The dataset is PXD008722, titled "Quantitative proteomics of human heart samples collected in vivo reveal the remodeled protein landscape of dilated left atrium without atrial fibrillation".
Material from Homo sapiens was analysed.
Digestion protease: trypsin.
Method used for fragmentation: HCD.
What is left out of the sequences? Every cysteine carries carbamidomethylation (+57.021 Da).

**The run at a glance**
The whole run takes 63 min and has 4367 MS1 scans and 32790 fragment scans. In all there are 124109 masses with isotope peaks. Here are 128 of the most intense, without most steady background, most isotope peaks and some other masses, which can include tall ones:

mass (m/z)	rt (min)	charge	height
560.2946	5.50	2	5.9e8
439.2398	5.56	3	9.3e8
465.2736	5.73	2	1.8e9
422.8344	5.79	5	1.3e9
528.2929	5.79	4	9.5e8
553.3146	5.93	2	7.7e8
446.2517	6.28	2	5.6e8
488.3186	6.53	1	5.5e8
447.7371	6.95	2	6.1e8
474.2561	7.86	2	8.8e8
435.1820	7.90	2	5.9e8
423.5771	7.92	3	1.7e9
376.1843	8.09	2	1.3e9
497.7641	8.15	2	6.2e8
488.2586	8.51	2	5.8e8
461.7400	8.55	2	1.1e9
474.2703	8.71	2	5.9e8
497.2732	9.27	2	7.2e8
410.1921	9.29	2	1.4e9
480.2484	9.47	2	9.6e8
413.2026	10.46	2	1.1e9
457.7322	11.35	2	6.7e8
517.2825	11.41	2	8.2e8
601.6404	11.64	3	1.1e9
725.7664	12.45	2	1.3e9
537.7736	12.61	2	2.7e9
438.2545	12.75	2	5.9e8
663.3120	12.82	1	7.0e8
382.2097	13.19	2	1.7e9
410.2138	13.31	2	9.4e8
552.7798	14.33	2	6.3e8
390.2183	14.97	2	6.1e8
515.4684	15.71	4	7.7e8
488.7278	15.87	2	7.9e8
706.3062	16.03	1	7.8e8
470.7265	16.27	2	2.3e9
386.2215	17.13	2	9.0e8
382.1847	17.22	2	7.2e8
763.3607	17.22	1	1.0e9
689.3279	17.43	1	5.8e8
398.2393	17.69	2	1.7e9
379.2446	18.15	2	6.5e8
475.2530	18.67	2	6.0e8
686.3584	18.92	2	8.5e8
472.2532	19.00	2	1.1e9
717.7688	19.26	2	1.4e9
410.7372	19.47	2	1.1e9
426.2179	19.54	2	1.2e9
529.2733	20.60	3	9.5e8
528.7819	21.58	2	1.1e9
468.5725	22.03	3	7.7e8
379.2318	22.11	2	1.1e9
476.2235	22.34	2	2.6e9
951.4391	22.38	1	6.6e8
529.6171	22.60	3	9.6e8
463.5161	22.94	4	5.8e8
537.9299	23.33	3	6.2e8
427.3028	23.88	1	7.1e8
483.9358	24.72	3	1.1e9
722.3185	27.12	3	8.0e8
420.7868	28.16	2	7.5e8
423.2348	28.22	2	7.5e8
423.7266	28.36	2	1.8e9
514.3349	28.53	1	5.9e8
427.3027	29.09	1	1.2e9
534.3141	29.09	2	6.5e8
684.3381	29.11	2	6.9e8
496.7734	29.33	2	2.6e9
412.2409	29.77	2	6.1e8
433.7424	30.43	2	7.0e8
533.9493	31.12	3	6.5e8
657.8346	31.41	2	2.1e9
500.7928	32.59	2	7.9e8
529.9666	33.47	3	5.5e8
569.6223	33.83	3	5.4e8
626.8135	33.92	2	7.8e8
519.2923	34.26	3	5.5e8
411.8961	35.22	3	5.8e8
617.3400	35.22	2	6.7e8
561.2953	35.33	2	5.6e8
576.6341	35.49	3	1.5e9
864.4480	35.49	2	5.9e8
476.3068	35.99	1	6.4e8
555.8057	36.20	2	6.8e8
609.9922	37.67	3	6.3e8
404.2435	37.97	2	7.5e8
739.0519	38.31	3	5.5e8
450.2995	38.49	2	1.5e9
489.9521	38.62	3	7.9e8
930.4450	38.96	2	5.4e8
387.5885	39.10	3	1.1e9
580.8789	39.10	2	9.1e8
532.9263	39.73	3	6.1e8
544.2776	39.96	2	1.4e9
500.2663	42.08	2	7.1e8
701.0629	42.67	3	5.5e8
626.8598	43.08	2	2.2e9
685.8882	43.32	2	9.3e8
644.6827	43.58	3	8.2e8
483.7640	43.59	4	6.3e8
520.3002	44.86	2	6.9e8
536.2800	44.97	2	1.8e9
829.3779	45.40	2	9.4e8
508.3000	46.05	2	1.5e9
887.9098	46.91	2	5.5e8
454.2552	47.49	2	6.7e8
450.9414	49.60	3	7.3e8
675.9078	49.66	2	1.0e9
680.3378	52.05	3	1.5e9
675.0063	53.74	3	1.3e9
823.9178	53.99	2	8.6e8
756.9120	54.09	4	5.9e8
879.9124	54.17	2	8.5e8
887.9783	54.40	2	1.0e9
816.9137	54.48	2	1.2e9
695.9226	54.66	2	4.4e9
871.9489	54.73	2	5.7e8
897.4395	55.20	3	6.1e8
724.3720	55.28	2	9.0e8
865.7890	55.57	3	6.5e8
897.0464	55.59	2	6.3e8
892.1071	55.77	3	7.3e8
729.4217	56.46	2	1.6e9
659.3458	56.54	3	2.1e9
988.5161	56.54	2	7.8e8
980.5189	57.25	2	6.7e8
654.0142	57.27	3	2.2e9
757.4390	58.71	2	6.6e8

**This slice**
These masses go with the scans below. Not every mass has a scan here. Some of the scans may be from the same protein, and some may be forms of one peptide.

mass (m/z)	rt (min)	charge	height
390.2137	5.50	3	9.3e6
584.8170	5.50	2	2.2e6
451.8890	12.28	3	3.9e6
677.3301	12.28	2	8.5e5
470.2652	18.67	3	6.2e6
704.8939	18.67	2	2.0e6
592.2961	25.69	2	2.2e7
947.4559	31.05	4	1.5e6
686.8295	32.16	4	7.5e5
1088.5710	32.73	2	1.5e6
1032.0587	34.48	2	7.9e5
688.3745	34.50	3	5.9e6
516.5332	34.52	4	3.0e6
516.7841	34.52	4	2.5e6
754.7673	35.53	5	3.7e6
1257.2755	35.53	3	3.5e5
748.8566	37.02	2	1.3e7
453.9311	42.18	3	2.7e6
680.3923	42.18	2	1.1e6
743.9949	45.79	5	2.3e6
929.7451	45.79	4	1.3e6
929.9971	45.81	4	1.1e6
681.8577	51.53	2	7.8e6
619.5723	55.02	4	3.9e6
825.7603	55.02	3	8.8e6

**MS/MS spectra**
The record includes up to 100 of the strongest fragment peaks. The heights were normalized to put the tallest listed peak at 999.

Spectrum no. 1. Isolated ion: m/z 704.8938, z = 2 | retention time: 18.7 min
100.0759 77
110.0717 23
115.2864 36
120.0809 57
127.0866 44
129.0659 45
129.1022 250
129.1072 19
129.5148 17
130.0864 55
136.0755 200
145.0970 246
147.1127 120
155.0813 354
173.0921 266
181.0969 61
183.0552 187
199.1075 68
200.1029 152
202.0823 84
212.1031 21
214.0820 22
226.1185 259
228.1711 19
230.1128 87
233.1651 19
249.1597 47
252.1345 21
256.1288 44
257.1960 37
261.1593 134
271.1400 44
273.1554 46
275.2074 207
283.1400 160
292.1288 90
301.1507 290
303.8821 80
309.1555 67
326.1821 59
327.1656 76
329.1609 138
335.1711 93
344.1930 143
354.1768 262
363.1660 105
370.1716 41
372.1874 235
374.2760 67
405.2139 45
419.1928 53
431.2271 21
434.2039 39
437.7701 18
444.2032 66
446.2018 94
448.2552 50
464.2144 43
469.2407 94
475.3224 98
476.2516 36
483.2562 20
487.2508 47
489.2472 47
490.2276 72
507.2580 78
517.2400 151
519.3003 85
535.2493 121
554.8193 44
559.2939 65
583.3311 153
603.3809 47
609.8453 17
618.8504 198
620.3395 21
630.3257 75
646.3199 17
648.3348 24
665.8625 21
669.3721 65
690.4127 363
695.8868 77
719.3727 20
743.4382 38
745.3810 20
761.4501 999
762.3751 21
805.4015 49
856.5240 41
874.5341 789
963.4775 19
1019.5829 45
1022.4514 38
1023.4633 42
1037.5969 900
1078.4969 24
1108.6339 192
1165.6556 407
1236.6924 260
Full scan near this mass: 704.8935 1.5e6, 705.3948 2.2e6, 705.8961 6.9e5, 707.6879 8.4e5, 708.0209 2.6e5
Assigned peaks: y1 = 147.1127 | y2 = 275.2074 | y3 = 374.2760 | y4 = 475.3224 | y5 = 603.3809 | y6 = 690.4127 | y7 = 761.4501 | y8 = 874.5341 | y8^2+ = 437.7701 | y9 = 1037.5969 | y9^2+ = 519.3003 | y10 = 1108.6339 | y10^2+ = 554.8193 | y11 = 1165.6556 | y11^2+ = 583.3311 | y12 = 1236.6924 | y12^2+ = 618.8504 | y13^2+ = 669.3721 | b2 = 173.0921 | b4 = 301.1507 | b5 = 372.1874 | b6 = 535.2493 | b7 = 648.3348 | b8 = 719.3727 | y1-H2O = 129.1022 | y1-NH3 = 130.0864 | y2-H2O = 257.1960 | y7-H2O = 743.4382 | y8-H2O = 856.5240 | y9-H2O = 1019.5829 | y12-H2O^2+ = 609.8453 | b2-H2O = 155.0813 | b3-H2O = 226.1185 | b4-H2O = 283.1400 | b5-H2O = 354.1768 | b6-H2O = 517.2400 | b7-H2O = 630.3257 | a2 = 145.0970 | a4 = 273.1554 | a5 = 344.1930 | a6 = 507.2580 | a7 = 620.3395 | parent-H2O^2+ = 695.8868 | internal AG = 129.0659 | internal AGA = 200.1029 | internal QT-H2O = 212.1031 | internal VK = 228.1711 | internal QT = 230.1128 | internal GAY = 292.1288 | internal AGAY = 363.1660 | internal GAYI = 405.2139 | imm(Y) = 136.0755
Putative peptide: ATAGAYIASQTVKK
Posterior probability: 0.99

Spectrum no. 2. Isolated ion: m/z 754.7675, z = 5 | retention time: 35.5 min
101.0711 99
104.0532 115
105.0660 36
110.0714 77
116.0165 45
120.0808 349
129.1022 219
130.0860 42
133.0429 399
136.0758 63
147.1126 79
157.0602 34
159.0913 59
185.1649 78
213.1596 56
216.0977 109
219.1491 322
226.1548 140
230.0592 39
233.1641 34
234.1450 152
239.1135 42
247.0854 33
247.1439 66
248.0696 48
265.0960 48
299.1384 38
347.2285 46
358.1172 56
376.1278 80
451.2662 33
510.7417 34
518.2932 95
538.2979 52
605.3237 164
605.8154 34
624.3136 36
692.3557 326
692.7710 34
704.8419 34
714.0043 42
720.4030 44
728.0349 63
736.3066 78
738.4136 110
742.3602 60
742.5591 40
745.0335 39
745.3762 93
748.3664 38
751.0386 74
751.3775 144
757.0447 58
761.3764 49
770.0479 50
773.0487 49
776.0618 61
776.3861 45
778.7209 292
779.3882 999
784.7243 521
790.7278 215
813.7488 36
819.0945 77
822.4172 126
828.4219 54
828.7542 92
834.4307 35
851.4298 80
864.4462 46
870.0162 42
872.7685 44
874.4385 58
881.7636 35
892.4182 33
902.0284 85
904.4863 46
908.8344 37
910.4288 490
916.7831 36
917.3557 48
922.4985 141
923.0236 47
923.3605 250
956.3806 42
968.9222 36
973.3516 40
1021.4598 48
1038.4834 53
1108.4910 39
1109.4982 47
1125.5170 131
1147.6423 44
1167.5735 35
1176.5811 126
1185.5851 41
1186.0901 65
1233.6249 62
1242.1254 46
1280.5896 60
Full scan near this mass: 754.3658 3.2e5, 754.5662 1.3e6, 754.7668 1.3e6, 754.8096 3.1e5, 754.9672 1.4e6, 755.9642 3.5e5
Assigned peaks: y1 = 147.1126 | y2 = 234.1450 | y3 = 347.2285 | y5 = 518.2932 | y6 = 605.3237 | y7 = 692.3557 | y8 = 779.3882 | y9 = 910.4288 | y10 = 1038.4834 | y11 = 1125.5170 | b2 = 213.1596 | b4 = 451.2662 | b5 = 538.2979 | b7 = 738.4136 | b9 = 922.4985 | b11 = 1147.6423 | b21^3+ = 728.0349 | b22^3+ = 757.0447 | b23^2+ = 1185.5851 | b23^3+ = 790.7278 | b24^2+ = 1242.1254 | b24^3+ = 828.4219 | b25^3+ = 881.7636 | y1-H2O = 129.1022 | y1-NH3 = 130.0860 | y8-H2O = 761.3764 | y9-H2O = 892.4182 | y10-NH3 = 1021.4598 | y10-H2O^2+ = 510.7417 | y11-NH3 = 1108.4910 | y19-H2O^2+ = 968.9222 | b7-H2O = 720.4030 | b9-H2O = 904.4863 | b23-H2O^2+ = 1176.5811 | b24-NH3^2+ = 1233.6249 | a2 = 185.1649 | internal SQ = 216.0977 | internal PK = 226.1548 | internal CS-H2O = 230.0592 | internal TH = 239.1135 | internal CS = 248.0696 | internal CSQ-H2O = 358.1172 | internal CSQ = 376.1278 | imm(Q) = 101.0711 | imm(M) = 104.0532 | imm(H) = 110.0714 | imm(F) = 120.0808 | imm(C(cam)) = 133.0429 | b24^3+ isotope = 828.7542 | y11-NH3 isotope = 1109.4982 | b23^2+ isotope = 1186.0901
Putative peptide: IVTHSLSPSPKPFTSSFHGSSSTICSQMSSSGNLSK picked at isotope +2
Posterior probability: 0.99

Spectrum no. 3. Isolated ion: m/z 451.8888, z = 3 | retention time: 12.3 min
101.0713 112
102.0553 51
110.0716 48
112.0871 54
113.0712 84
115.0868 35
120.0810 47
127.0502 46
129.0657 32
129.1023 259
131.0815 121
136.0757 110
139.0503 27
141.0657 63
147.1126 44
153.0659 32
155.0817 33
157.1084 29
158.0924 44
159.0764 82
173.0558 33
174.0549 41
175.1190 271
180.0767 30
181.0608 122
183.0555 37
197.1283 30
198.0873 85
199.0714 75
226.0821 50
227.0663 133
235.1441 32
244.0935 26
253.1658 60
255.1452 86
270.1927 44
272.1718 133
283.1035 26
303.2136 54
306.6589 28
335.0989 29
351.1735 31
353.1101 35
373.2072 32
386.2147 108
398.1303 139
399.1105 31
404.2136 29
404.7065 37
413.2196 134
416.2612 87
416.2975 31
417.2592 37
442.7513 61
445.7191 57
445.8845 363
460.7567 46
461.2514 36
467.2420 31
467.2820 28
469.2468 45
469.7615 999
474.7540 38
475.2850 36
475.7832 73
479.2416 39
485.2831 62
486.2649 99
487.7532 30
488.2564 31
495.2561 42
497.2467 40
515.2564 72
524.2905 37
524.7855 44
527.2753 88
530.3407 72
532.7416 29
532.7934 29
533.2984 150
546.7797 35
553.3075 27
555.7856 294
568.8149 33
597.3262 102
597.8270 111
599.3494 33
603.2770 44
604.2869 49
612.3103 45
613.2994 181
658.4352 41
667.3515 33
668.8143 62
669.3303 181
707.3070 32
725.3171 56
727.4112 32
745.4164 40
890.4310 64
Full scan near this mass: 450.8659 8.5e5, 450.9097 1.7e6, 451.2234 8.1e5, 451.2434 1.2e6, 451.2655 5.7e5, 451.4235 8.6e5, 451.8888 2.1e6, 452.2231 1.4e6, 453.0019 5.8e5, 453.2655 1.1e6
Assigned peaks: y1 = 175.1190 | y2 = 272.1718 | y3 = 386.2147 | y4 = 515.2564 | y5 = 612.3103 | y5^2+ = 306.6589 | y6 = 669.3303 | y7^2+ = 413.2196 | y8^2+ = 469.7615 | y9^2+ = 527.2753 | y10^2+ = 555.7856 | y11^2+ = 613.2994 | b2 = 244.0935 | y1-H2O = 157.1084 | y1-NH3 = 158.0924 | y2-NH3 = 255.1452 | y4-H2O = 497.2467 | y7-H2O^2+ = 404.2136 | y7-NH3^2+ = 404.7065 | y8-H2O^2+ = 460.7567 | y8-NH3^2+ = 461.2514 | y10-H2O^2+ = 546.7797 | b2-H2O = 226.0821 | b2-NH3 = 227.0663 | b3-H2O = 283.1035 | b4-H2O = 398.1303 | b4-NH3 = 399.1105 | b7-NH3 = 725.3171 | b10-H2O^2+ = 532.7416 | a1 = 101.0713 | parent-H2O^3+ = 445.8845 | internal GP = 155.0817 | internal DG = 173.0558 | internal LR = 270.1927 | imm(E) = 102.0553 | imm(R-NH3) = 112.0871
Putative peptide: QDGDLRGPENPR
Posterior probability: 0.99

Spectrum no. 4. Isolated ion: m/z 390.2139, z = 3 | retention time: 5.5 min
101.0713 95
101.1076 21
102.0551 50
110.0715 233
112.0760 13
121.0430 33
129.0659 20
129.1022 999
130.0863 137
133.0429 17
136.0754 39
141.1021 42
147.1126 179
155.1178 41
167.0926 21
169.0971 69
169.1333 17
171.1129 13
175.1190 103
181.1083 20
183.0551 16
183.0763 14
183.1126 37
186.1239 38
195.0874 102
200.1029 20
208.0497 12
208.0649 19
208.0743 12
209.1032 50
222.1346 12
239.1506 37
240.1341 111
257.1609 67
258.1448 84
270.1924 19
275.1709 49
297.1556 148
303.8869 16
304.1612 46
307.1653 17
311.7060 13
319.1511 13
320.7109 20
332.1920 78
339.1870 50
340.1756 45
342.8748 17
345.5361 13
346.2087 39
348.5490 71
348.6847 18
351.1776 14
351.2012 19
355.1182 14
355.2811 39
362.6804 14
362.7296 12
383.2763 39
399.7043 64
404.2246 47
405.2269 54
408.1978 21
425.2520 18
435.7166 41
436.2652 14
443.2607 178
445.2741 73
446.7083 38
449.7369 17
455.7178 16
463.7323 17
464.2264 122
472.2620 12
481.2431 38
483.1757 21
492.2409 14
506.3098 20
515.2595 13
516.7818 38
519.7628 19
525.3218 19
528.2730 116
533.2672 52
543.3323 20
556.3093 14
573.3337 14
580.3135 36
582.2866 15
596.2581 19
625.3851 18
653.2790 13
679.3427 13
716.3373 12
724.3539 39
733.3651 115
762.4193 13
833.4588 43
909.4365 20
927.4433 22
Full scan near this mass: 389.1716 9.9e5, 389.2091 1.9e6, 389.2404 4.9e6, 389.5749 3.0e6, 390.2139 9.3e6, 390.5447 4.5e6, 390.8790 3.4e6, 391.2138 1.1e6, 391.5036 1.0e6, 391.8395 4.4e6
Assigned peaks: y1 = 147.1126 | y2 = 275.1709 | y3 = 332.1920 | y4 = 445.2741 | y5 = 573.3337 | y6 = 733.3651 | y7^2+ = 435.7166 | y8 = 927.4433 | y8^2+ = 464.2264 | y9^2+ = 528.2730 | b4 = 436.2652 | b6 = 724.3539 | b6^2+ = 362.6804 | y1-H2O = 129.1022 | y1-NH3 = 130.0863 | y2-H2O = 257.1609 | y2-NH3 = 258.1448 | y5-NH3 = 556.3093 | y6-NH3 = 716.3373 | y9-NH3^2+ = 519.7628 | b3-H2O^2+ = 141.1021 | internal GHC = 355.1182 | internal GHCQ = 483.1757 | imm(Q) = 101.0713 | imm(K) = 101.1076 | imm(H) = 110.0715 | imm(C(cam)) = 133.0429
Putative peptide: LKGHCQLGQK
Posterior probability: 0.99

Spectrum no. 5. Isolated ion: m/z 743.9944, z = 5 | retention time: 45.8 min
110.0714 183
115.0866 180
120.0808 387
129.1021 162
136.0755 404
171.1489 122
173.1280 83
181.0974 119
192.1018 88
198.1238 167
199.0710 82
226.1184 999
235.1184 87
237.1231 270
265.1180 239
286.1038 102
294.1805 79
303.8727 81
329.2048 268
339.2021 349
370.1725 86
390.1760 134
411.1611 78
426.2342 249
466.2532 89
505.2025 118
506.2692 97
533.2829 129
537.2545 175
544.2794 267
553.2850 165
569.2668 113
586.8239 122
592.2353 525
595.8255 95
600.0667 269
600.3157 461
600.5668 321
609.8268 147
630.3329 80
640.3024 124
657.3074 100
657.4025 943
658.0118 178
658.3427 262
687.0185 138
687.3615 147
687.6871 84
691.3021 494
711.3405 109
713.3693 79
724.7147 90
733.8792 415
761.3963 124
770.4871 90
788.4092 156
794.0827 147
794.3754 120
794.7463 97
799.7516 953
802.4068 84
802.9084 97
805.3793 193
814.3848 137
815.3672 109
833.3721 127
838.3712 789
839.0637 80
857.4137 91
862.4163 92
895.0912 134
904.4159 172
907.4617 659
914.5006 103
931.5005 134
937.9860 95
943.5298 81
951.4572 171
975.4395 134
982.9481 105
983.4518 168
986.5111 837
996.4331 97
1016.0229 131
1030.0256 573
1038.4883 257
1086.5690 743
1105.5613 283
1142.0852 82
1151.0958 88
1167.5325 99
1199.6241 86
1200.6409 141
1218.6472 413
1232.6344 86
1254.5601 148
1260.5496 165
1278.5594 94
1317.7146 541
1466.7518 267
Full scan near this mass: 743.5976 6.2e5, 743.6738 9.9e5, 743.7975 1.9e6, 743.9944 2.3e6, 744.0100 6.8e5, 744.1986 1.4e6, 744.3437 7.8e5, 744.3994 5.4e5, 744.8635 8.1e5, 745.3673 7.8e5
Assigned peaks: y6 = 657.4025 | y6^2+ = 329.2048 | y7 = 770.4871 | y10^3+ = 339.2021 | y12 = 1232.6344 | y14 = 1466.7518 | y14^2+ = 733.8792 | y15^2+ = 802.4068 | y18^2+ = 937.9860 | y19^2+ = 986.5111 | y19^3+ = 658.0118 | y20^2+ = 1030.0256 | y20^3+ = 687.0185 | y21^2+ = 1086.5690 | y21^3+ = 724.7147 | y22^2+ = 1151.0958 | y23^2+ = 1199.6241 | b8 = 794.3754 | b9 = 907.4617 | b11 = 1105.5613 | b11^2+ = 553.2850 | b12 = 1218.6472 | b12^2+ = 609.8268 | b13 = 1317.7146 | y1-H2O = 129.1021 | y22-H2O^2+ = 1142.0852 | b11-H2O^2+ = 544.2794 | b12-H2O = 1200.6409 | internal NLPT = 426.2342 | internal PSALH = 506.2692 | internal PHANL = 533.2829 | internal PHANLP = 630.3329 | imm(H) = 110.0714 | y19^3+ isotope = 658.3427 | y15^2+ isotope = 802.9084
Putative peptide: SSSLPHANLPTLVPQ(deam)LSPSALHPHCGSGTLPSRLGK picked at isotope +1
Posterior probability: 0.90

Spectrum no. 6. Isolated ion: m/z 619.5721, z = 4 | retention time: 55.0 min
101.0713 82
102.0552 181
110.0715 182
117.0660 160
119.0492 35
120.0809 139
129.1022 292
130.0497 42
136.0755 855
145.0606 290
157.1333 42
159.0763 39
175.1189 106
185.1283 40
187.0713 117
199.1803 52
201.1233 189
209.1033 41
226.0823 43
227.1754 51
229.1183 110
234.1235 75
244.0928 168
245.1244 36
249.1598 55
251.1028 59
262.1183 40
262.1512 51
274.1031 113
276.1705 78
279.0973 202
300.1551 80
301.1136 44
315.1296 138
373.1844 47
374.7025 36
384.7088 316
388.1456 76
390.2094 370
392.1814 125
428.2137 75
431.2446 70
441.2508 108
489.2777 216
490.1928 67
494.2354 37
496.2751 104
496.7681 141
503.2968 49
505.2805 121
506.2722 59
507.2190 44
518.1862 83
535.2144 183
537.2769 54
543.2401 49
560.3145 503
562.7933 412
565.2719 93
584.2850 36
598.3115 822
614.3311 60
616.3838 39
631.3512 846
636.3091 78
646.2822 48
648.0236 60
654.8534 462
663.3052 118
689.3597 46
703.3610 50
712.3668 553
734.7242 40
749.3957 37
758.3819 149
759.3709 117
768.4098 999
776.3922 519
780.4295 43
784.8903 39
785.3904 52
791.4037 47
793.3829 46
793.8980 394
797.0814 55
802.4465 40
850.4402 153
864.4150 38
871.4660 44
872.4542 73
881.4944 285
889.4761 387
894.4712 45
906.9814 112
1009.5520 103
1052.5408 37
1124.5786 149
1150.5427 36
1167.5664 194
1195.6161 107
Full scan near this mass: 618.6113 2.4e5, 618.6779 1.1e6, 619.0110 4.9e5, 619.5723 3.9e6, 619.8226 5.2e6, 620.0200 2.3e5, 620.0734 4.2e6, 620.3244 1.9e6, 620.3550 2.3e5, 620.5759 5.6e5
Assigned peaks: y1 = 175.1189 | y2 = 262.1512 | y4 = 390.2094 | y5 = 489.2777 | y6 = 560.3145 | y7 = 631.3512 | y8 = 768.4098 | y8^2+ = 384.7088 | y9 = 881.4944 | y9^2+ = 441.2508 | y10 = 1009.5520 | y10^2+ = 505.2805 | y11 = 1124.5786 | y11^2+ = 562.7933 | y12 = 1195.6161 | y12^2+ = 598.3115 | y13^2+ = 654.8534 | y14^2+ = 712.3668 | y15^2+ = 793.8980 | y16^2+ = 850.4402 | y17^2+ = 906.9814 | y20^3+ = 734.7242 | b2 = 145.0606 | b3 = 274.1031 | b4 = 388.1456 | b5 = 535.2144 | b6 = 663.3052 | b7 = 776.3922 | b8 = 889.4761 | b9 = 1052.5408 | b10 = 1167.5664 | b10^2+ = 584.2850 | y2-NH3 = 245.1244 | y4-NH3 = 373.1844 | y7-NH3 = 614.3311 | y10-H2O^2+ = 496.2751 | y10-NH3^2+ = 496.7681 | y14-H2O^2+ = 703.3610 | y15-H2O^2+ = 784.8903 | y15-NH3^2+ = 785.3904 | b5-NH3 = 518.1862 | b6-NH3 = 646.2822 | b7-H2O = 758.3819 | b7-NH3 = 759.3709 | b8-H2O = 871.4660 | b8-NH3 = 872.4542 | b10-NH3 = 1150.5427 | a2 = 117.0660 | a5 = 507.2190 | internal LA-CO = 157.1333 | internal AS = 159.0763 | internal LA = 185.1283 | internal GE = 187.0713 | internal LL-CO = 199.1803 | internal DL-CO = 201.1233 | internal HA = 209.1033 | internal EN-H2O = 226.0823 | internal LL = 227.1754 | internal DL = 229.1183 | internal NF-CO = 234.1235 | internal EN = 244.0928 | internal YD-CO = 251.1028 | internal NF = 262.1183 | internal FK = 276.1705 | internal YD = 279.0973 | internal DLA = 300.1551 | internal GEN = 301.1136 | internal ADQ = 315.1296 | internal LYD = 392.1814 | internal LADQ = 428.2137 | internal DQLH = 494.2354 | internal NFKL = 503.2968 | imm(Q) = 101.0713 | imm(E) = 102.0552 | imm(H) = 110.0715 | imm(F) = 120.0809 | imm(Y) = 136.0755
Putative peptide: SGENFKLLYDLADQLHAAVGASR
Posterior probability: 0.99

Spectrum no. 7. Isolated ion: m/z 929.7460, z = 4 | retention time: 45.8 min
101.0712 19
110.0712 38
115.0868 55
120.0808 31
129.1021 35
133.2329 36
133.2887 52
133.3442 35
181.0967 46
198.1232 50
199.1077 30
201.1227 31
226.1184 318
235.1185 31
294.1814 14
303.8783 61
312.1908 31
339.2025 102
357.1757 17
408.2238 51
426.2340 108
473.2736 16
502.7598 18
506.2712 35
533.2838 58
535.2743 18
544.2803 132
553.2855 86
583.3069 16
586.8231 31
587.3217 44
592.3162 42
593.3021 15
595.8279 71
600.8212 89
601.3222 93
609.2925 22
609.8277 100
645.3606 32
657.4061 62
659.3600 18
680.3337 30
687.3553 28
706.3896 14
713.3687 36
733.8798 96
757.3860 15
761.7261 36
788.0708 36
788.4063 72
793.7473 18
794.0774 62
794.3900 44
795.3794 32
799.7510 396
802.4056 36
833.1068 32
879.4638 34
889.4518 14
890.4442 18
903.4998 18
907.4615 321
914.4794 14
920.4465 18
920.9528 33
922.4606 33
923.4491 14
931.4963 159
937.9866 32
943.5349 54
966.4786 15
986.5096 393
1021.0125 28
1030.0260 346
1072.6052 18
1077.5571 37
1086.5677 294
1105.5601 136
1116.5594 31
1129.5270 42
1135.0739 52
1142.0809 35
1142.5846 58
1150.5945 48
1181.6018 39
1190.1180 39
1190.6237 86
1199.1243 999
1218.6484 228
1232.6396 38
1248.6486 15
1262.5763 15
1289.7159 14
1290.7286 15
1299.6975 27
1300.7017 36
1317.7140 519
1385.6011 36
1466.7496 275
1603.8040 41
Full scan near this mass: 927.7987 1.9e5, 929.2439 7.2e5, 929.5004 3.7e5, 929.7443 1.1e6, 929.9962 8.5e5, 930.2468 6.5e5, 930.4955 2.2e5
Assigned peaks: y6 = 657.4061 | y10^3+ = 339.2025 | y11 = 1072.6052 | y12 = 1232.6396 | y14 = 1466.7496 | y14^2+ = 733.8798 | y15 = 1603.8040 | y15^2+ = 802.4056 | y15^3+ = 535.2743 | y18^2+ = 937.9866 | y19^2+ = 986.5096 | y20^2+ = 1030.0260 | y21^2+ = 1086.5677 | y22^2+ = 1150.5945 | y23^2+ = 1199.1243 | y23^3+ = 799.7510 | y24^2+ = 1248.6486 | b6 = 609.2925 | b7 = 680.3337 | b9 = 907.4615 | b10^2+ = 502.7598 | b11 = 1105.5601 | b11^2+ = 553.2855 | b12 = 1218.6484 | b12^2+ = 609.8277 | b13 = 1317.7140 | b13^2+ = 659.3600 | y1-H2O = 129.1021 | y20-H2O^2+ = 1021.0125 | y21-H2O^2+ = 1077.5571 | y22-NH3^2+ = 1142.0809 | y23-H2O^2+ = 1190.1180 | b4-H2O = 357.1757 | b9-H2O = 889.4518 | b11-H2O^2+ = 544.2803 | b12-H2O^2+ = 600.8212 | b13-H2O = 1299.6975 | a9 = 879.4638 | a13 = 1289.7159 | internal PT-H2O = 181.0967 | internal PQ-CO = 198.1232 | internal PT = 199.1077 | internal SL = 201.1227 | internal PQ = 226.1184 | internal PH = 235.1185 | internal LPT-H2O = 294.1814 | internal LPT = 312.1908 | internal NLPT = 426.2340 | internal PSALH = 506.2712 | internal PHANL = 533.2838 | imm(Q) = 101.0712 | imm(H) = 110.0712 | b12-H2O^2+ isotope = 601.3222 | y22-NH3^2+ isotope = 1142.5846 | y23-H2O^2+ isotope = 1190.6237 | a13 isotope = 1290.7286 | b13-H2O isotope = 1300.7017
Putative peptide: SSSLPHANLPTLVPQLSPSALHPHCGSGTLPSRLGK picked at isotope +2
Posterior probability: 0.99

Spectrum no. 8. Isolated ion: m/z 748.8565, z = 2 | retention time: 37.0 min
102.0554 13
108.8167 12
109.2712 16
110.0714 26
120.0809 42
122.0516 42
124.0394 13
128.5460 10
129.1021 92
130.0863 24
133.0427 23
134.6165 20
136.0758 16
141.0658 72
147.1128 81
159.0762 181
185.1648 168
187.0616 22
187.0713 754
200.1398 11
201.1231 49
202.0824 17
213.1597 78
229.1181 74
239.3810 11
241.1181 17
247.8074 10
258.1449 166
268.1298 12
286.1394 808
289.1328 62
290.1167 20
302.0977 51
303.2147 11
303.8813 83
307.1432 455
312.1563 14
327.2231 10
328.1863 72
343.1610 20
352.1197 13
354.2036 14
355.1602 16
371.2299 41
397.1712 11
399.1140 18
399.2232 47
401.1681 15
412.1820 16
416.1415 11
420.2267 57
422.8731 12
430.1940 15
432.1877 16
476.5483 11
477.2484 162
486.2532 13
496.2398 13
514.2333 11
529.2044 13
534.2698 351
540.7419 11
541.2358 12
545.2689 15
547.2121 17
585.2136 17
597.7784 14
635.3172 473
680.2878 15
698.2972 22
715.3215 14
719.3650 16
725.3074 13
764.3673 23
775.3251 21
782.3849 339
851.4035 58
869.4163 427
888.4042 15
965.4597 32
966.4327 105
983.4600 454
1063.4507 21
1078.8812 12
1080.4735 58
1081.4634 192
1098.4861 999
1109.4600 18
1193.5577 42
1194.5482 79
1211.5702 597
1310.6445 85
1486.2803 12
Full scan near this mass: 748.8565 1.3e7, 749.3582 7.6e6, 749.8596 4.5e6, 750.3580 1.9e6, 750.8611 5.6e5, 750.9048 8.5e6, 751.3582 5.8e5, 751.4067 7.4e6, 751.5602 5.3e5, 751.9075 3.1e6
Assigned peaks: y1 = 147.1128 | y2 = 307.1432 | y3 = 420.2267 | y4 = 477.2484 | y5 = 534.2698 | y6 = 635.3172 | y7 = 782.3849 | y8 = 869.4163 | y9 = 983.4600 | y10 = 1098.4861 | y11 = 1211.5702 | y12 = 1310.6445 | b2 = 187.0713 | b3 = 286.1394 | b4 = 399.2232 | b7 = 715.3215 | y1-H2O = 129.1021 | y1-NH3 = 130.0863 | y2-H2O = 289.1328 | y2-NH3 = 290.1167 | y7-H2O = 764.3673 | y8-H2O = 851.4035 | y9-NH3 = 966.4327 | y10-H2O = 1080.4735 | y10-NH3 = 1081.4634 | y10-H2O^2+ = 540.7419 | y10-NH3^2+ = 541.2358 | y11-H2O = 1193.5577 | y11-NH3 = 1194.5482 | y11-NH3^2+ = 597.7784 | b3-H2O = 268.1298 | b5-H2O = 496.2398 | b7-NH3 = 698.2972 | a2 = 159.0762 | a3 = 258.1449 | a4 = 371.2299 | internal VL-CO = 185.1648 | internal EV-CO = 201.1231 | internal NS = 202.0824 | internal VL = 213.1597 | internal EV = 229.1181 | internal VLD = 328.1863 | internal LDN = 343.1610 | internal LDNS = 430.1940 | imm(E) = 102.0554 | imm(F) = 120.0809 | imm(C(cam)) = 133.0427
Putative peptide: GEVLDNSFTGGICK
Posterior probability: 0.99

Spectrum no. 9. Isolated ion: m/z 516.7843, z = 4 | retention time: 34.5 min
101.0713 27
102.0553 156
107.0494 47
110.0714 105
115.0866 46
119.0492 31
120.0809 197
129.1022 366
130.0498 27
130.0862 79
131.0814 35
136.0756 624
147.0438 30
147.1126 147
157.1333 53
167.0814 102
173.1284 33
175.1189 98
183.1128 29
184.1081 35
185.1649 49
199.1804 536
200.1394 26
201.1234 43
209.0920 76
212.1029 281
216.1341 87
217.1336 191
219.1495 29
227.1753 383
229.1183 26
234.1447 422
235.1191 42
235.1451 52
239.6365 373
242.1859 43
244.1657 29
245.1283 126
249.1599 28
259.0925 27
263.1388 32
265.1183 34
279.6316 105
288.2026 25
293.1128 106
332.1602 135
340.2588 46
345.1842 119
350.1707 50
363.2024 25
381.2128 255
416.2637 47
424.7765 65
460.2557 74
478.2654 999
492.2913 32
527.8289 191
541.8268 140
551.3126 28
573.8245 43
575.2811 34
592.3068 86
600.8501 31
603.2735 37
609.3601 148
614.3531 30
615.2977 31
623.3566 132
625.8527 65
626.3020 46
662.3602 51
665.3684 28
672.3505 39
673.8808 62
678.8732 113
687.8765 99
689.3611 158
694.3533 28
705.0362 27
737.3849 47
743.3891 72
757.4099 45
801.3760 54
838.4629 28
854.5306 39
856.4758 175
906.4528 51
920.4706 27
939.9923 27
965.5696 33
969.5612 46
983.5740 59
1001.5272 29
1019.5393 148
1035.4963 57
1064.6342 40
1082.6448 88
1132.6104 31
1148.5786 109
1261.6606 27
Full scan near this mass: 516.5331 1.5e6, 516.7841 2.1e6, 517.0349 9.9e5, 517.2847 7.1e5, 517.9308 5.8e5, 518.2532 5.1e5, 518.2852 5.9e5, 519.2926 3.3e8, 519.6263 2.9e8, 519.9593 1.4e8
Assigned peaks: y1 = 147.1126 | y2 = 234.1447 | y3 = 381.2128 | y4 = 478.2654 | y4^2+ = 239.6365 | y5 = 592.3068 | y6 = 689.3611 | y6^2+ = 345.1842 | b2 = 227.1753 | b3 = 340.2588 | b7 = 854.5306 | b8 = 983.5740 | b8^2+ = 492.2913 | b9 = 1082.6448 | b9^2+ = 541.8268 | b10^2+ = 623.3566 | b11^2+ = 687.8765 | y1-H2O = 129.1022 | y1-NH3 = 130.0862 | y2-H2O = 216.1341 | y3-H2O = 363.2024 | y4-H2O = 460.2557 | y7-NH3 = 801.3760 | b8-H2O = 965.5696 | b9-H2O = 1064.6342 | b10-H2O^2+ = 614.3531 | b11-H2O^2+ = 678.8732 | a2 = 199.1804 | internal PN-CO = 184.1081 | internal EV-CO = 201.1234 | internal PN = 212.1029 | internal PF-CO = 217.1336 | internal EV = 229.1183 | internal VY-CO = 235.1451 | internal LK = 242.1859 | internal PF = 245.1283 | internal EE = 259.0925 | internal VY = 263.1388 | internal YE-CO = 265.1183 | internal YE = 293.1128 | internal PFS = 332.1602 | imm(E) = 102.0553 | imm(F) = 120.0809 | imm(Y) = 136.0756
Putative peptide: ILLKKEEEVYEPNPFSK picked at isotope +1
Posterior probability: 0.99

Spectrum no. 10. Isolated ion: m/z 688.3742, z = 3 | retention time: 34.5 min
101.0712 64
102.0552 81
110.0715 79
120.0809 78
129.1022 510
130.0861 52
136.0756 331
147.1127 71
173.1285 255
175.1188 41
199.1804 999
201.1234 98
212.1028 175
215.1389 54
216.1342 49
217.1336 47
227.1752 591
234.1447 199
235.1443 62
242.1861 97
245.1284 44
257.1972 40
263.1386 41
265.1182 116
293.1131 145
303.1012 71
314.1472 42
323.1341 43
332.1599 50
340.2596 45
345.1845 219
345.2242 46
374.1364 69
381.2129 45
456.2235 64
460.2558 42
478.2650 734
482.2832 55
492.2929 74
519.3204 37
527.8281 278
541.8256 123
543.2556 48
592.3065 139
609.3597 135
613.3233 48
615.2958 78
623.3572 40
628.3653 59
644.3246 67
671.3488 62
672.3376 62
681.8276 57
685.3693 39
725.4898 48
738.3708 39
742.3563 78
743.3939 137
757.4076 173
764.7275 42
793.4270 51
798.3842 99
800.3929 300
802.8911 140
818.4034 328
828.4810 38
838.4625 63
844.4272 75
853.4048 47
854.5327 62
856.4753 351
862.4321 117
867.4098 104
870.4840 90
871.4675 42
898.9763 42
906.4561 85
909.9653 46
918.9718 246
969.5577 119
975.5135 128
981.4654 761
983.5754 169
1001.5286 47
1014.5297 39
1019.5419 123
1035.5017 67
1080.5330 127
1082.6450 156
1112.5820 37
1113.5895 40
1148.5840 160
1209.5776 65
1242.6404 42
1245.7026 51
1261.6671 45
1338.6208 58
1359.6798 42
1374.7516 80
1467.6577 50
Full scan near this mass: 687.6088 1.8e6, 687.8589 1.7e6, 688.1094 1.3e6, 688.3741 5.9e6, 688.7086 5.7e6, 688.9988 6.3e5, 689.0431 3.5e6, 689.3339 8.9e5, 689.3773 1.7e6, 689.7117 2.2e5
Assigned peaks: y1 = 147.1127 | y2 = 234.1447 | y3 = 381.2129 | y4 = 478.2650 | y5 = 592.3065 | y6^2+ = 345.1845 | y7 = 818.4034 | y8 = 981.4654 | y9 = 1080.5330 | y10 = 1209.5776 | y11 = 1338.6208 | y12 = 1467.6577 | y13^2+ = 798.3842 | y14^2+ = 862.4321 | y15^2+ = 918.9718 | y16^2+ = 975.5135 | b2 = 227.1752 | b3 = 340.2596 | b6 = 725.4898 | b7 = 854.5327 | b8 = 983.5754 | b8^2+ = 492.2929 | b9 = 1082.6450 | b9^2+ = 541.8256 | b10 = 1245.7026 | b10^2+ = 623.3572 | b11 = 1374.7516 | b13^2+ = 793.4270 | y1-H2O = 129.1022 | y1-NH3 = 130.0861 | y2-H2O = 216.1342 | y4-H2O = 460.2558 | y6-H2O = 671.3488 | y6-NH3 = 672.3376 | y7-H2O = 800.3929 | y15-H2O^2+ = 909.9653 | a2 = 199.1804 | internal PN = 212.1028 | internal PF-CO = 217.1336 | internal VY-CO = 235.1443 | internal LK = 242.1861 | internal PF = 245.1284 | internal KK = 257.1972 | internal VY = 263.1386 | internal YE-CO = 265.1182 | internal YE = 293.1131 | internal PFS-H2O = 314.1472 | internal PFS = 332.1599 | internal PNPF = 456.2235 | internal PNPFS = 543.2556 | imm(E) = 102.0552 | imm(F) = 120.0809 | imm(Y) = 136.0756
Putative peptide: ILLKKEEEVYEPNPFSK
Posterior probability: 0.99

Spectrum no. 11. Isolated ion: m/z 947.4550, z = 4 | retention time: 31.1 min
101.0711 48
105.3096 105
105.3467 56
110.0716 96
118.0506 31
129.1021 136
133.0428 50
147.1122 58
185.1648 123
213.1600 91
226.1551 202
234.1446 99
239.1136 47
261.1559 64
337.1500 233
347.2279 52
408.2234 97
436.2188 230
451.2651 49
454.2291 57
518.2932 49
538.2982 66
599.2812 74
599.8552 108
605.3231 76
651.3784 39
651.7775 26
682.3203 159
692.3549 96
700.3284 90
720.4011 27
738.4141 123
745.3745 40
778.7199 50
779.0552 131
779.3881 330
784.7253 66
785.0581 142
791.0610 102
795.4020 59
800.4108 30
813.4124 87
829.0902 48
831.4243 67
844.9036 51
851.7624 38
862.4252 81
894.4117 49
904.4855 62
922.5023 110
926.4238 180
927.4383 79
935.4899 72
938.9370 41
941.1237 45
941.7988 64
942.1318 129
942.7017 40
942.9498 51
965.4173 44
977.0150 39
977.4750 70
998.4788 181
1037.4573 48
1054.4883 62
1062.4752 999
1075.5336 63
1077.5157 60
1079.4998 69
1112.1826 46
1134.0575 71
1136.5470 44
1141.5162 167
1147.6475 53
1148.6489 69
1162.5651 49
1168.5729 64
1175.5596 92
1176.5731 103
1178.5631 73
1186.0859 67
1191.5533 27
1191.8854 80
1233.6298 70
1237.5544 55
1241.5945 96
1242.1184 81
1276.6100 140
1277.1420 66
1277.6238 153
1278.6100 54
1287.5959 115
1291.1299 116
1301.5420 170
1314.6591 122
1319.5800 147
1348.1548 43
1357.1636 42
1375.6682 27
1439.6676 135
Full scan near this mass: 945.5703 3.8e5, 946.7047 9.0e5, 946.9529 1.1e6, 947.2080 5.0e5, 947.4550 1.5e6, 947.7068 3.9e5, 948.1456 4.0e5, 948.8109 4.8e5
Assigned peaks: y1 = 147.1122 | y2 = 234.1446 | y3 = 347.2279 | y5 = 518.2932 | y6 = 605.3231 | y7 = 692.3549 | y8 = 779.3881 | y9 = 926.4238 | y10 = 1054.4883 | y11 = 1141.5162 | y12 = 1301.5420 | b2 = 213.1600 | b4 = 451.2651 | b5 = 538.2982 | b6 = 651.3784 | b7 = 738.4141 | b9 = 922.5023 | b11 = 1147.6475 | b24^2+ = 1242.1184 | y1-H2O = 129.1021 | y9-CH4SO = 862.4252 | y10-NH3 = 1037.4573 | y11-CH4SO = 1077.5157 | y12-CH4SO = 1237.5544 | b7-H2O = 720.4011 | b9-H2O = 904.4855 | b23-H2O^2+ = 1176.5731 | b24-NH3^2+ = 1233.6298 | b26-NH3^2+ = 1357.1636 | a2 = 185.1648 | imm(Q) = 101.0711 | imm(H) = 110.0716 | imm(C(cam)) = 133.0428 | b11 isotope = 1148.6489
Putative peptide: IVTHSLSPSPKPFTSSFHGSSSTICSQM(ox)SSSGNLSK picked at isotope +3
Posterior probability: 0.99

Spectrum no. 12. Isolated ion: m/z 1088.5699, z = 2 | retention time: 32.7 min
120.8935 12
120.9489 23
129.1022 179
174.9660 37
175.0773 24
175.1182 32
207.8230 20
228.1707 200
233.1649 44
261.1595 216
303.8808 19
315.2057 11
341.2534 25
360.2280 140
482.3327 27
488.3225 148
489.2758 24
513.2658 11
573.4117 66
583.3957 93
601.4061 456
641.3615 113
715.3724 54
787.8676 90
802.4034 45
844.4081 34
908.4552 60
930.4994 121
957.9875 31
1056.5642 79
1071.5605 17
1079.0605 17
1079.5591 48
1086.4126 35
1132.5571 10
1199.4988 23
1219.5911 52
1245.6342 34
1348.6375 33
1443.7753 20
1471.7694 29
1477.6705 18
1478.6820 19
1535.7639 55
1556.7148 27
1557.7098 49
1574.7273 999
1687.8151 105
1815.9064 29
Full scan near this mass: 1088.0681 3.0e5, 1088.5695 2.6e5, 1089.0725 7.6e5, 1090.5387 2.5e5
Assigned peaks: y1 = 175.1182 | y4 = 489.2758 | y6 = 715.3724 | y7 = 802.4034 | y8 = 930.4994 | y10 = 1132.5571 | y11 = 1219.5911 | y12 = 1348.6375 | y13 = 1477.6705 | y14 = 1574.7273 | y14^2+ = 787.8676 | y15 = 1687.8151 | y15^2+ = 844.4081 | y16 = 1815.9064 | y16^2+ = 908.4552 | y17^2+ = 957.9875 | b2 = 261.1595 | b3 = 360.2280 | b4 = 488.3225 | b5 = 601.4061 | b11 = 1245.6342 | y14-H2O = 1556.7148 | y14-NH3 = 1557.7098 | b5-H2O = 583.3957 | a2 = 233.1649 | a5 = 573.4117 | parent-H2O^2+ = 1079.0605 | parent-NH3^2+ = 1079.5591 | internal VK = 228.1707 | internal LVK = 341.2534 | y13 isotope = 1478.6820
Putative peptide: FLVKIPEESSDKSPETVNR picked at isotope +1
Posterior probability: 0.99

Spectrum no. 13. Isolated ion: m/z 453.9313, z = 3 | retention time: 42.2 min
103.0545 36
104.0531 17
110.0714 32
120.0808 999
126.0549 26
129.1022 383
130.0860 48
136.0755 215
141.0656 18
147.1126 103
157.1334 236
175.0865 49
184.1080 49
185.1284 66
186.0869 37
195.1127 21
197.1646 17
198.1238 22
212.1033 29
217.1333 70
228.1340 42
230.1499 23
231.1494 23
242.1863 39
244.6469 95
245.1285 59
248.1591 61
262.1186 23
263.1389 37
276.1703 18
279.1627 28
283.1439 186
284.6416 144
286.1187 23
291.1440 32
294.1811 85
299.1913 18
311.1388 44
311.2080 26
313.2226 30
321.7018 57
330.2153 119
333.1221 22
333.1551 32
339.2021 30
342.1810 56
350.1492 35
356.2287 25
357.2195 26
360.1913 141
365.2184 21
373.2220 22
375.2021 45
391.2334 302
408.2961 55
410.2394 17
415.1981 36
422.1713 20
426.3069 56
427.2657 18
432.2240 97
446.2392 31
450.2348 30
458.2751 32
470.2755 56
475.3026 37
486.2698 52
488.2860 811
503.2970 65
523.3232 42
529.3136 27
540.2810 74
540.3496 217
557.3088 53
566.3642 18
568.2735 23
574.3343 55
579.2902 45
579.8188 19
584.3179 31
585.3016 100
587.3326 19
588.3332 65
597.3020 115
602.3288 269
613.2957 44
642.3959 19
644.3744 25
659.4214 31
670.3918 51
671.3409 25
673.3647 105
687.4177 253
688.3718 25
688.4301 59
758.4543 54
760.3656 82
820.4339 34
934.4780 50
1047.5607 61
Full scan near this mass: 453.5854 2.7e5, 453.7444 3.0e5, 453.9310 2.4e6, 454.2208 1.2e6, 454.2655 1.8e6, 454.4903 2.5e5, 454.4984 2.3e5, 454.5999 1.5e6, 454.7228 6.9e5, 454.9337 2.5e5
Assigned peaks: y1 = 147.1126 | y2 = 294.1811 | y3 = 391.2334 | y4 = 488.2860 | y4^2+ = 244.6469 | y5 = 602.3288 | y6 = 673.3647 | y7 = 820.4339 | y8 = 934.4780 | y9 = 1047.5607 | y10^2+ = 588.3332 | b2 = 185.1284 | b3 = 313.2226 | b4 = 426.3069 | b5 = 540.3496 | b6 = 687.4177 | b7 = 758.4543 | y1-H2O = 129.1022 | y1-NH3 = 130.0860 | y2-H2O = 276.1703 | y3-H2O = 373.2220 | y4-H2O = 470.2755 | y5-NH3 = 585.3016 | y10-NH3^2+ = 579.8188 | b4-H2O = 408.2961 | b5-NH3 = 523.3232 | b6-NH3 = 670.3918 | a2 = 157.1334 | a6 = 659.4214 | internal NP-CO = 184.1080 | internal AN = 186.0869 | internal PP = 195.1127 | internal NP = 212.1033 | internal PF-CO = 217.1333 | internal LN = 228.1340 | internal LK = 242.1863 | internal PF = 245.1285 | internal NF = 262.1186 | internal NFA = 333.1551 | internal PPF = 342.1810 | internal KLN = 356.2287 | internal LNF = 375.2021 | internal LNFA = 446.2392 | internal KLNF = 503.2970 | imm(F) = 120.0808
Putative peptide: ALKLNFANPPFK
Posterior probability: 0.99

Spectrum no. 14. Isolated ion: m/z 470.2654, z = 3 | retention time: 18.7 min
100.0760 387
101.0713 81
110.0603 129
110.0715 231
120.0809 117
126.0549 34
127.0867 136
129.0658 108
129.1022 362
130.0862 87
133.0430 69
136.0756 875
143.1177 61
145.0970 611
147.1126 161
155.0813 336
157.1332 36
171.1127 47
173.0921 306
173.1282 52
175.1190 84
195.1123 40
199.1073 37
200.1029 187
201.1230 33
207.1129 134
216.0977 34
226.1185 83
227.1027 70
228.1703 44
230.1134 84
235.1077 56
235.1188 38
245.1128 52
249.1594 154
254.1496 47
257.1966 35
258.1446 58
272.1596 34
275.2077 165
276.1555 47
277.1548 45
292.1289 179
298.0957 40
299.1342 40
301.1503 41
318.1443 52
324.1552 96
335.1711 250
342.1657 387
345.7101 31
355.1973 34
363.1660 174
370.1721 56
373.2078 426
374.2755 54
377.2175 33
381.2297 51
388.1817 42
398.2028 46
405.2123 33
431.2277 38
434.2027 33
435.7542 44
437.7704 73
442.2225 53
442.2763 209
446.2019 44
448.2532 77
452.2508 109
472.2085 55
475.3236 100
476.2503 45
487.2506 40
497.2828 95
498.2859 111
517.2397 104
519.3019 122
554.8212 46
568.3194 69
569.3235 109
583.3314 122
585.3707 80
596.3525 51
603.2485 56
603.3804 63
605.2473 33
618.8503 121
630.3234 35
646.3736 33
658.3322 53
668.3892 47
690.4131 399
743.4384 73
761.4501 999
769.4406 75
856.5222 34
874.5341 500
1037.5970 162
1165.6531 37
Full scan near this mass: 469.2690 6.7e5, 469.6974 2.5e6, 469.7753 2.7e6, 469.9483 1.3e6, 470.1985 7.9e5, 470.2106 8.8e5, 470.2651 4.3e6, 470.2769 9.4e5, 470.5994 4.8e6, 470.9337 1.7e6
Same neutral mass as scan 1, at another charge and at about the same time. Recurring here: that scan's y8, y8^2+, y9, y9^2+, y10^2+, y11, y11^2+ and y12^2+.
Assigned peaks: y1 = 147.1126 | y2 = 275.2077 | y3 = 374.2755 | y4 = 475.3236 | y5 = 603.3804 | y6 = 690.4131 | y6^2+ = 345.7101 | y7 = 761.4501 | y7^2+ = 381.2297 | y8 = 874.5341 | y8^2+ = 437.7704 | y9 = 1037.5970 | y9^2+ = 519.3019 | y10^2+ = 554.8212 | y11 = 1165.6531 | y11^2+ = 583.3314 | y12^2+ = 618.8503 | b2 = 173.0921 | b4 = 301.1503 | y1-H2O = 129.1022 | y1-NH3 = 130.0862 | y2-H2O = 257.1966 | y5-H2O = 585.3707 | y7-H2O = 743.4384 | y8-H2O = 856.5222 | b2-H2O = 155.0813 | b3-H2O = 226.1185 | b6-H2O = 517.2397 | b7-H2O = 630.3234 | a2 = 145.0970 | internal AG = 129.0658 | internal TV-CO = 173.1282 | internal AGA = 200.1029 | internal TV = 201.1230 | internal AY-CO = 207.1129 | internal SQ = 216.0977 | internal VK = 228.1703 | internal QT = 230.1134 | internal AY = 235.1077 | internal YI-CO = 249.1594 | internal IAS-H2O = 254.1496 | internal IAS = 272.1596 | internal YI = 277.1548 | internal GAY = 292.1289 | internal AGAY = 363.1660 | internal ASQT = 388.1817 | internal GAYI = 405.2123 | imm(Q) = 101.0713 | imm(Y) = 136.0756
Putative peptide: ATAGAYIASQTVKK
Posterior probability: 0.99

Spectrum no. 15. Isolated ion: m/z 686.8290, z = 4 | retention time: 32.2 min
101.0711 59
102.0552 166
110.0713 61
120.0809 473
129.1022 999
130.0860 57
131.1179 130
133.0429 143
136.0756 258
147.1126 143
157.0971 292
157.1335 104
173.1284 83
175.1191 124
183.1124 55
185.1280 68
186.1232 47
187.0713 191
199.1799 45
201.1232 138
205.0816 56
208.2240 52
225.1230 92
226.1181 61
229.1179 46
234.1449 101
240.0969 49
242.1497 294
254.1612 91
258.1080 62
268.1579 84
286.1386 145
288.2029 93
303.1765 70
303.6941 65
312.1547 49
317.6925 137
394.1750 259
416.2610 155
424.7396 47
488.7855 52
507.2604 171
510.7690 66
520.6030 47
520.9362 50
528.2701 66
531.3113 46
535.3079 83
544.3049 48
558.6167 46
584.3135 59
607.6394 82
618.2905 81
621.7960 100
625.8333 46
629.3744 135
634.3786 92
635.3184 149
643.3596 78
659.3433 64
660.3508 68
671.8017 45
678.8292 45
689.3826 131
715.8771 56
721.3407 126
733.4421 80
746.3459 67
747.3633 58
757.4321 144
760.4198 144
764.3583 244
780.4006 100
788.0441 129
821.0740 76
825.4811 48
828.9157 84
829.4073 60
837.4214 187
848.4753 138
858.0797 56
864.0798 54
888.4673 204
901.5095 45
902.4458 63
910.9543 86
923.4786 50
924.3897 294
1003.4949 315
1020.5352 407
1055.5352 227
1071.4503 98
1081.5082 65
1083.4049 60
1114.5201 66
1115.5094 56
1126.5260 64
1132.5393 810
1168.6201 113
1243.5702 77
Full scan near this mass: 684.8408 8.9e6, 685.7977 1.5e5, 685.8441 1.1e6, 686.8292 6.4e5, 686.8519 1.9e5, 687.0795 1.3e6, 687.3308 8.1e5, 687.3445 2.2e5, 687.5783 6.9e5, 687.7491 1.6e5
Assigned peaks: y1 = 147.1126 | y2 = 234.1449 | y3 = 394.1750 | y4 = 507.2604 | y5 = 635.3184 | y6 = 764.3583 | y7 = 924.3897 | y8 = 1071.4503 | b4 = 535.3079 | b4^2+ = 268.1579 | b5 = 634.3786 | b5^2+ = 317.6925 | b6 = 733.4421 | b7 = 848.4753 | b7^2+ = 424.7396 | b8^2+ = 488.7855 | b11^2+ = 715.8771 | b12^2+ = 780.4006 | b12^3+ = 520.6030 | b13^2+ = 837.4214 | b13^3+ = 558.6167 | b14^2+ = 910.9543 | b14^3+ = 607.6394 | y1-H2O = 129.1022 | y1-NH3 = 130.0860 | y5-NH3 = 618.2905 | y6-H2O = 746.3459 | b13-NH3^2+ = 828.9157 | b14-NH3^2+ = 902.4458 | imm(Q) = 101.0711 | imm(E) = 102.0552 | imm(H) = 110.0713 | imm(F) = 120.0809 | imm(C(cam)) = 133.0429 | imm(Y) = 136.0756 | b12^3+ isotope = 520.9362
Putative peptide: HRQIVVDKYYQENFCEQICSK
Posterior probability: 0.99

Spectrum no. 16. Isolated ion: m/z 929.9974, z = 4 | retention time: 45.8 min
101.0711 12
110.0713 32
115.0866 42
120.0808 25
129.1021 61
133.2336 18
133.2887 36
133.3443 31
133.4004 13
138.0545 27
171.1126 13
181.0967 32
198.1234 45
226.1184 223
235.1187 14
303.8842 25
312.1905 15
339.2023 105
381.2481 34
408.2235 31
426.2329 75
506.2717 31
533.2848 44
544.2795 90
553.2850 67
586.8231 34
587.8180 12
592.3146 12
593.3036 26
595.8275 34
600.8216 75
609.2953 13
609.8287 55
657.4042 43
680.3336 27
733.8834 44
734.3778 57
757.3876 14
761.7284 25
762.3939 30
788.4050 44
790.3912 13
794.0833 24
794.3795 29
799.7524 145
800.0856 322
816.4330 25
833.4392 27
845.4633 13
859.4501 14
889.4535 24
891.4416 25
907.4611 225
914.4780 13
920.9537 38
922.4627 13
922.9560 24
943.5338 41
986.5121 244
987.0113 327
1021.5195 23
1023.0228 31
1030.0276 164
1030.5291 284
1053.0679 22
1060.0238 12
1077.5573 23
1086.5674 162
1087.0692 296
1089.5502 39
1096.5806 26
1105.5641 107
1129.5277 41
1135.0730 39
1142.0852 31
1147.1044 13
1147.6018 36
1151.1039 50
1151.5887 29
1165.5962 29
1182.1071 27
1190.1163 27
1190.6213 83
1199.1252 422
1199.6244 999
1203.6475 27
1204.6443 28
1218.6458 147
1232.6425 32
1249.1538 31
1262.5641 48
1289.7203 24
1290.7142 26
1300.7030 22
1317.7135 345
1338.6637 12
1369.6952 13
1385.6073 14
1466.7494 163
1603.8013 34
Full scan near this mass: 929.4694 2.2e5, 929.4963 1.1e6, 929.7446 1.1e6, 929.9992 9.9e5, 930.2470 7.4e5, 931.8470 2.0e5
Assigned peaks: y6 = 657.4042 | y10^3+ = 339.2023 | y12 = 1232.6425 | y13 = 1369.6952 | y14 = 1466.7494 | y14^2+ = 733.8834 | y15 = 1603.8013 | y19^2+ = 986.5121 | y20^2+ = 1030.0276 | y21^2+ = 1086.5674 | y23^2+ = 1199.1252 | y23^3+ = 799.7524 | b6 = 609.2953 | b7 = 680.3336 | b8 = 794.3795 | b9 = 907.4611 | b11 = 1105.5641 | b11^2+ = 553.2850 | b12 = 1218.6458 | b12^2+ = 609.8287 | b13 = 1317.7135 | y1-H2O = 129.1021 | y20-NH3^2+ = 1021.5195 | y21-H2O^2+ = 1077.5573 | y22-NH3^2+ = 1142.0852 | y23-H2O^2+ = 1190.1163 | y23-NH3^2+ = 1190.6213 | b9-H2O = 889.4535 | b11-H2O^2+ = 544.2795 | b12-H2O^2+ = 600.8216 | a13 = 1289.7203 | internal LG = 171.1126 | internal PQ-CO = 198.1234 | internal PQ = 226.1184 | internal PH = 235.1187 | internal LPT = 312.1905 | internal NLPT = 426.2329 | internal PSALH = 506.2717 | internal PHANL = 533.2848 | imm(Q) = 101.0711 | imm(H) = 110.0713 | y23^3+ isotope = 800.0856 | y19^2+ isotope = 987.0113 | y20^2+ isotope = 1030.5291 | y21^2+ isotope = 1087.0692 | y23^2+ isotope = 1199.6244 | a13 isotope = 1290.7142
Putative peptide: SSSLPHANLPTLVPQLSPSALHPHCGSGTLPSRLGK picked at isotope +3
Posterior probability: 0.90

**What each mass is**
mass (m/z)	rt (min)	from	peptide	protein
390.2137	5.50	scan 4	LKGHCQLGQK	C6
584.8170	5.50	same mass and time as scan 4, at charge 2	LKGHCQLGQK	C6
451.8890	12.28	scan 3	QDGDLRGPENPR	MLIP
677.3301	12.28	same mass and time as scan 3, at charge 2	QDGDLRGPENPR	MLIP
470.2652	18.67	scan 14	ATAGAYIASQTVKK	PSMB5
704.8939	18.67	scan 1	ATAGAYIASQTVKK	PSMB5
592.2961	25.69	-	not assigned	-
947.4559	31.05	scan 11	IVTHSLSPSPKPFTSSFHGSSSTICSQM(ox)SSSGNLSK picked at isotope +3	MLIP
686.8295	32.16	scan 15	HRQIVVDKYYQENFCEQICSK	C6
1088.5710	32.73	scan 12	FLVKIPEESSDKSPETVNR picked at isotope +1	MLIP
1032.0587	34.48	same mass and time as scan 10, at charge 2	ILLKKEEEVYEPNPFSK	MLIP
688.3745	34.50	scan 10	ILLKKEEEVYEPNPFSK	MLIP
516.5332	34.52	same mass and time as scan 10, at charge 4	ILLKKEEEVYEPNPFSK	MLIP
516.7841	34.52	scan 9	ILLKKEEEVYEPNPFSK picked at isotope +1	MLIP
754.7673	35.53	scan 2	IVTHSLSPSPKPFTSSFHGSSSTICSQMSSSGNLSK picked at isotope +2	MLIP
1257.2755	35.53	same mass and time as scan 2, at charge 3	IVTHSLSPSPKPFTSSFHGSSSTICSQMSSSGNLSK picked at isotope +2	MLIP
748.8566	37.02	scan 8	GEVLDNSFTGGICK	C6
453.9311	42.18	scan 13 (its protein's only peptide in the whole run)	ALKLNFANPPFK	MAP2K4 (rests on one peptide)
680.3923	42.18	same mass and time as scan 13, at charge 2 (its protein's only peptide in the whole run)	ALKLNFANPPFK	MAP2K4 (rests on one peptide)
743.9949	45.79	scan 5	SSSLPHANLPTLVPQ(deam)LSPSALHPHCGSGTLPSRLGK picked at isotope +1	MLIP
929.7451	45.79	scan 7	SSSLPHANLPTLVPQLSPSALHPHCGSGTLPSRLGK picked at isotope +2	MLIP
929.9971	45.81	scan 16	SSSLPHANLPTLVPQLSPSALHPHCGSGTLPSRLGK picked at isotope +3	MLIP
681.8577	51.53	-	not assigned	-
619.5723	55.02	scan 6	SGENFKLLYDLADQLHAAVGASR	ETFA
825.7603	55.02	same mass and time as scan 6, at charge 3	SGENFKLLYDLADQLHAAVGASR	ETFA

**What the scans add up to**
- Scans 2, 3, 5, 7, 9, 10, 11, 12 and 16: 5 peptides of Muscular LMNA-interacting protein (MLIP, Q5VWP3). These scans cover residues 66-84, 368-403, 566-577, 659-694 and 878-894 of its 993 residues.
- Scans 4, 8 and 15: 3 peptides of Complement component C6 (C6, P13671). These scans cover residues 47-67, 206-219 and 769-778 of its 934 residues.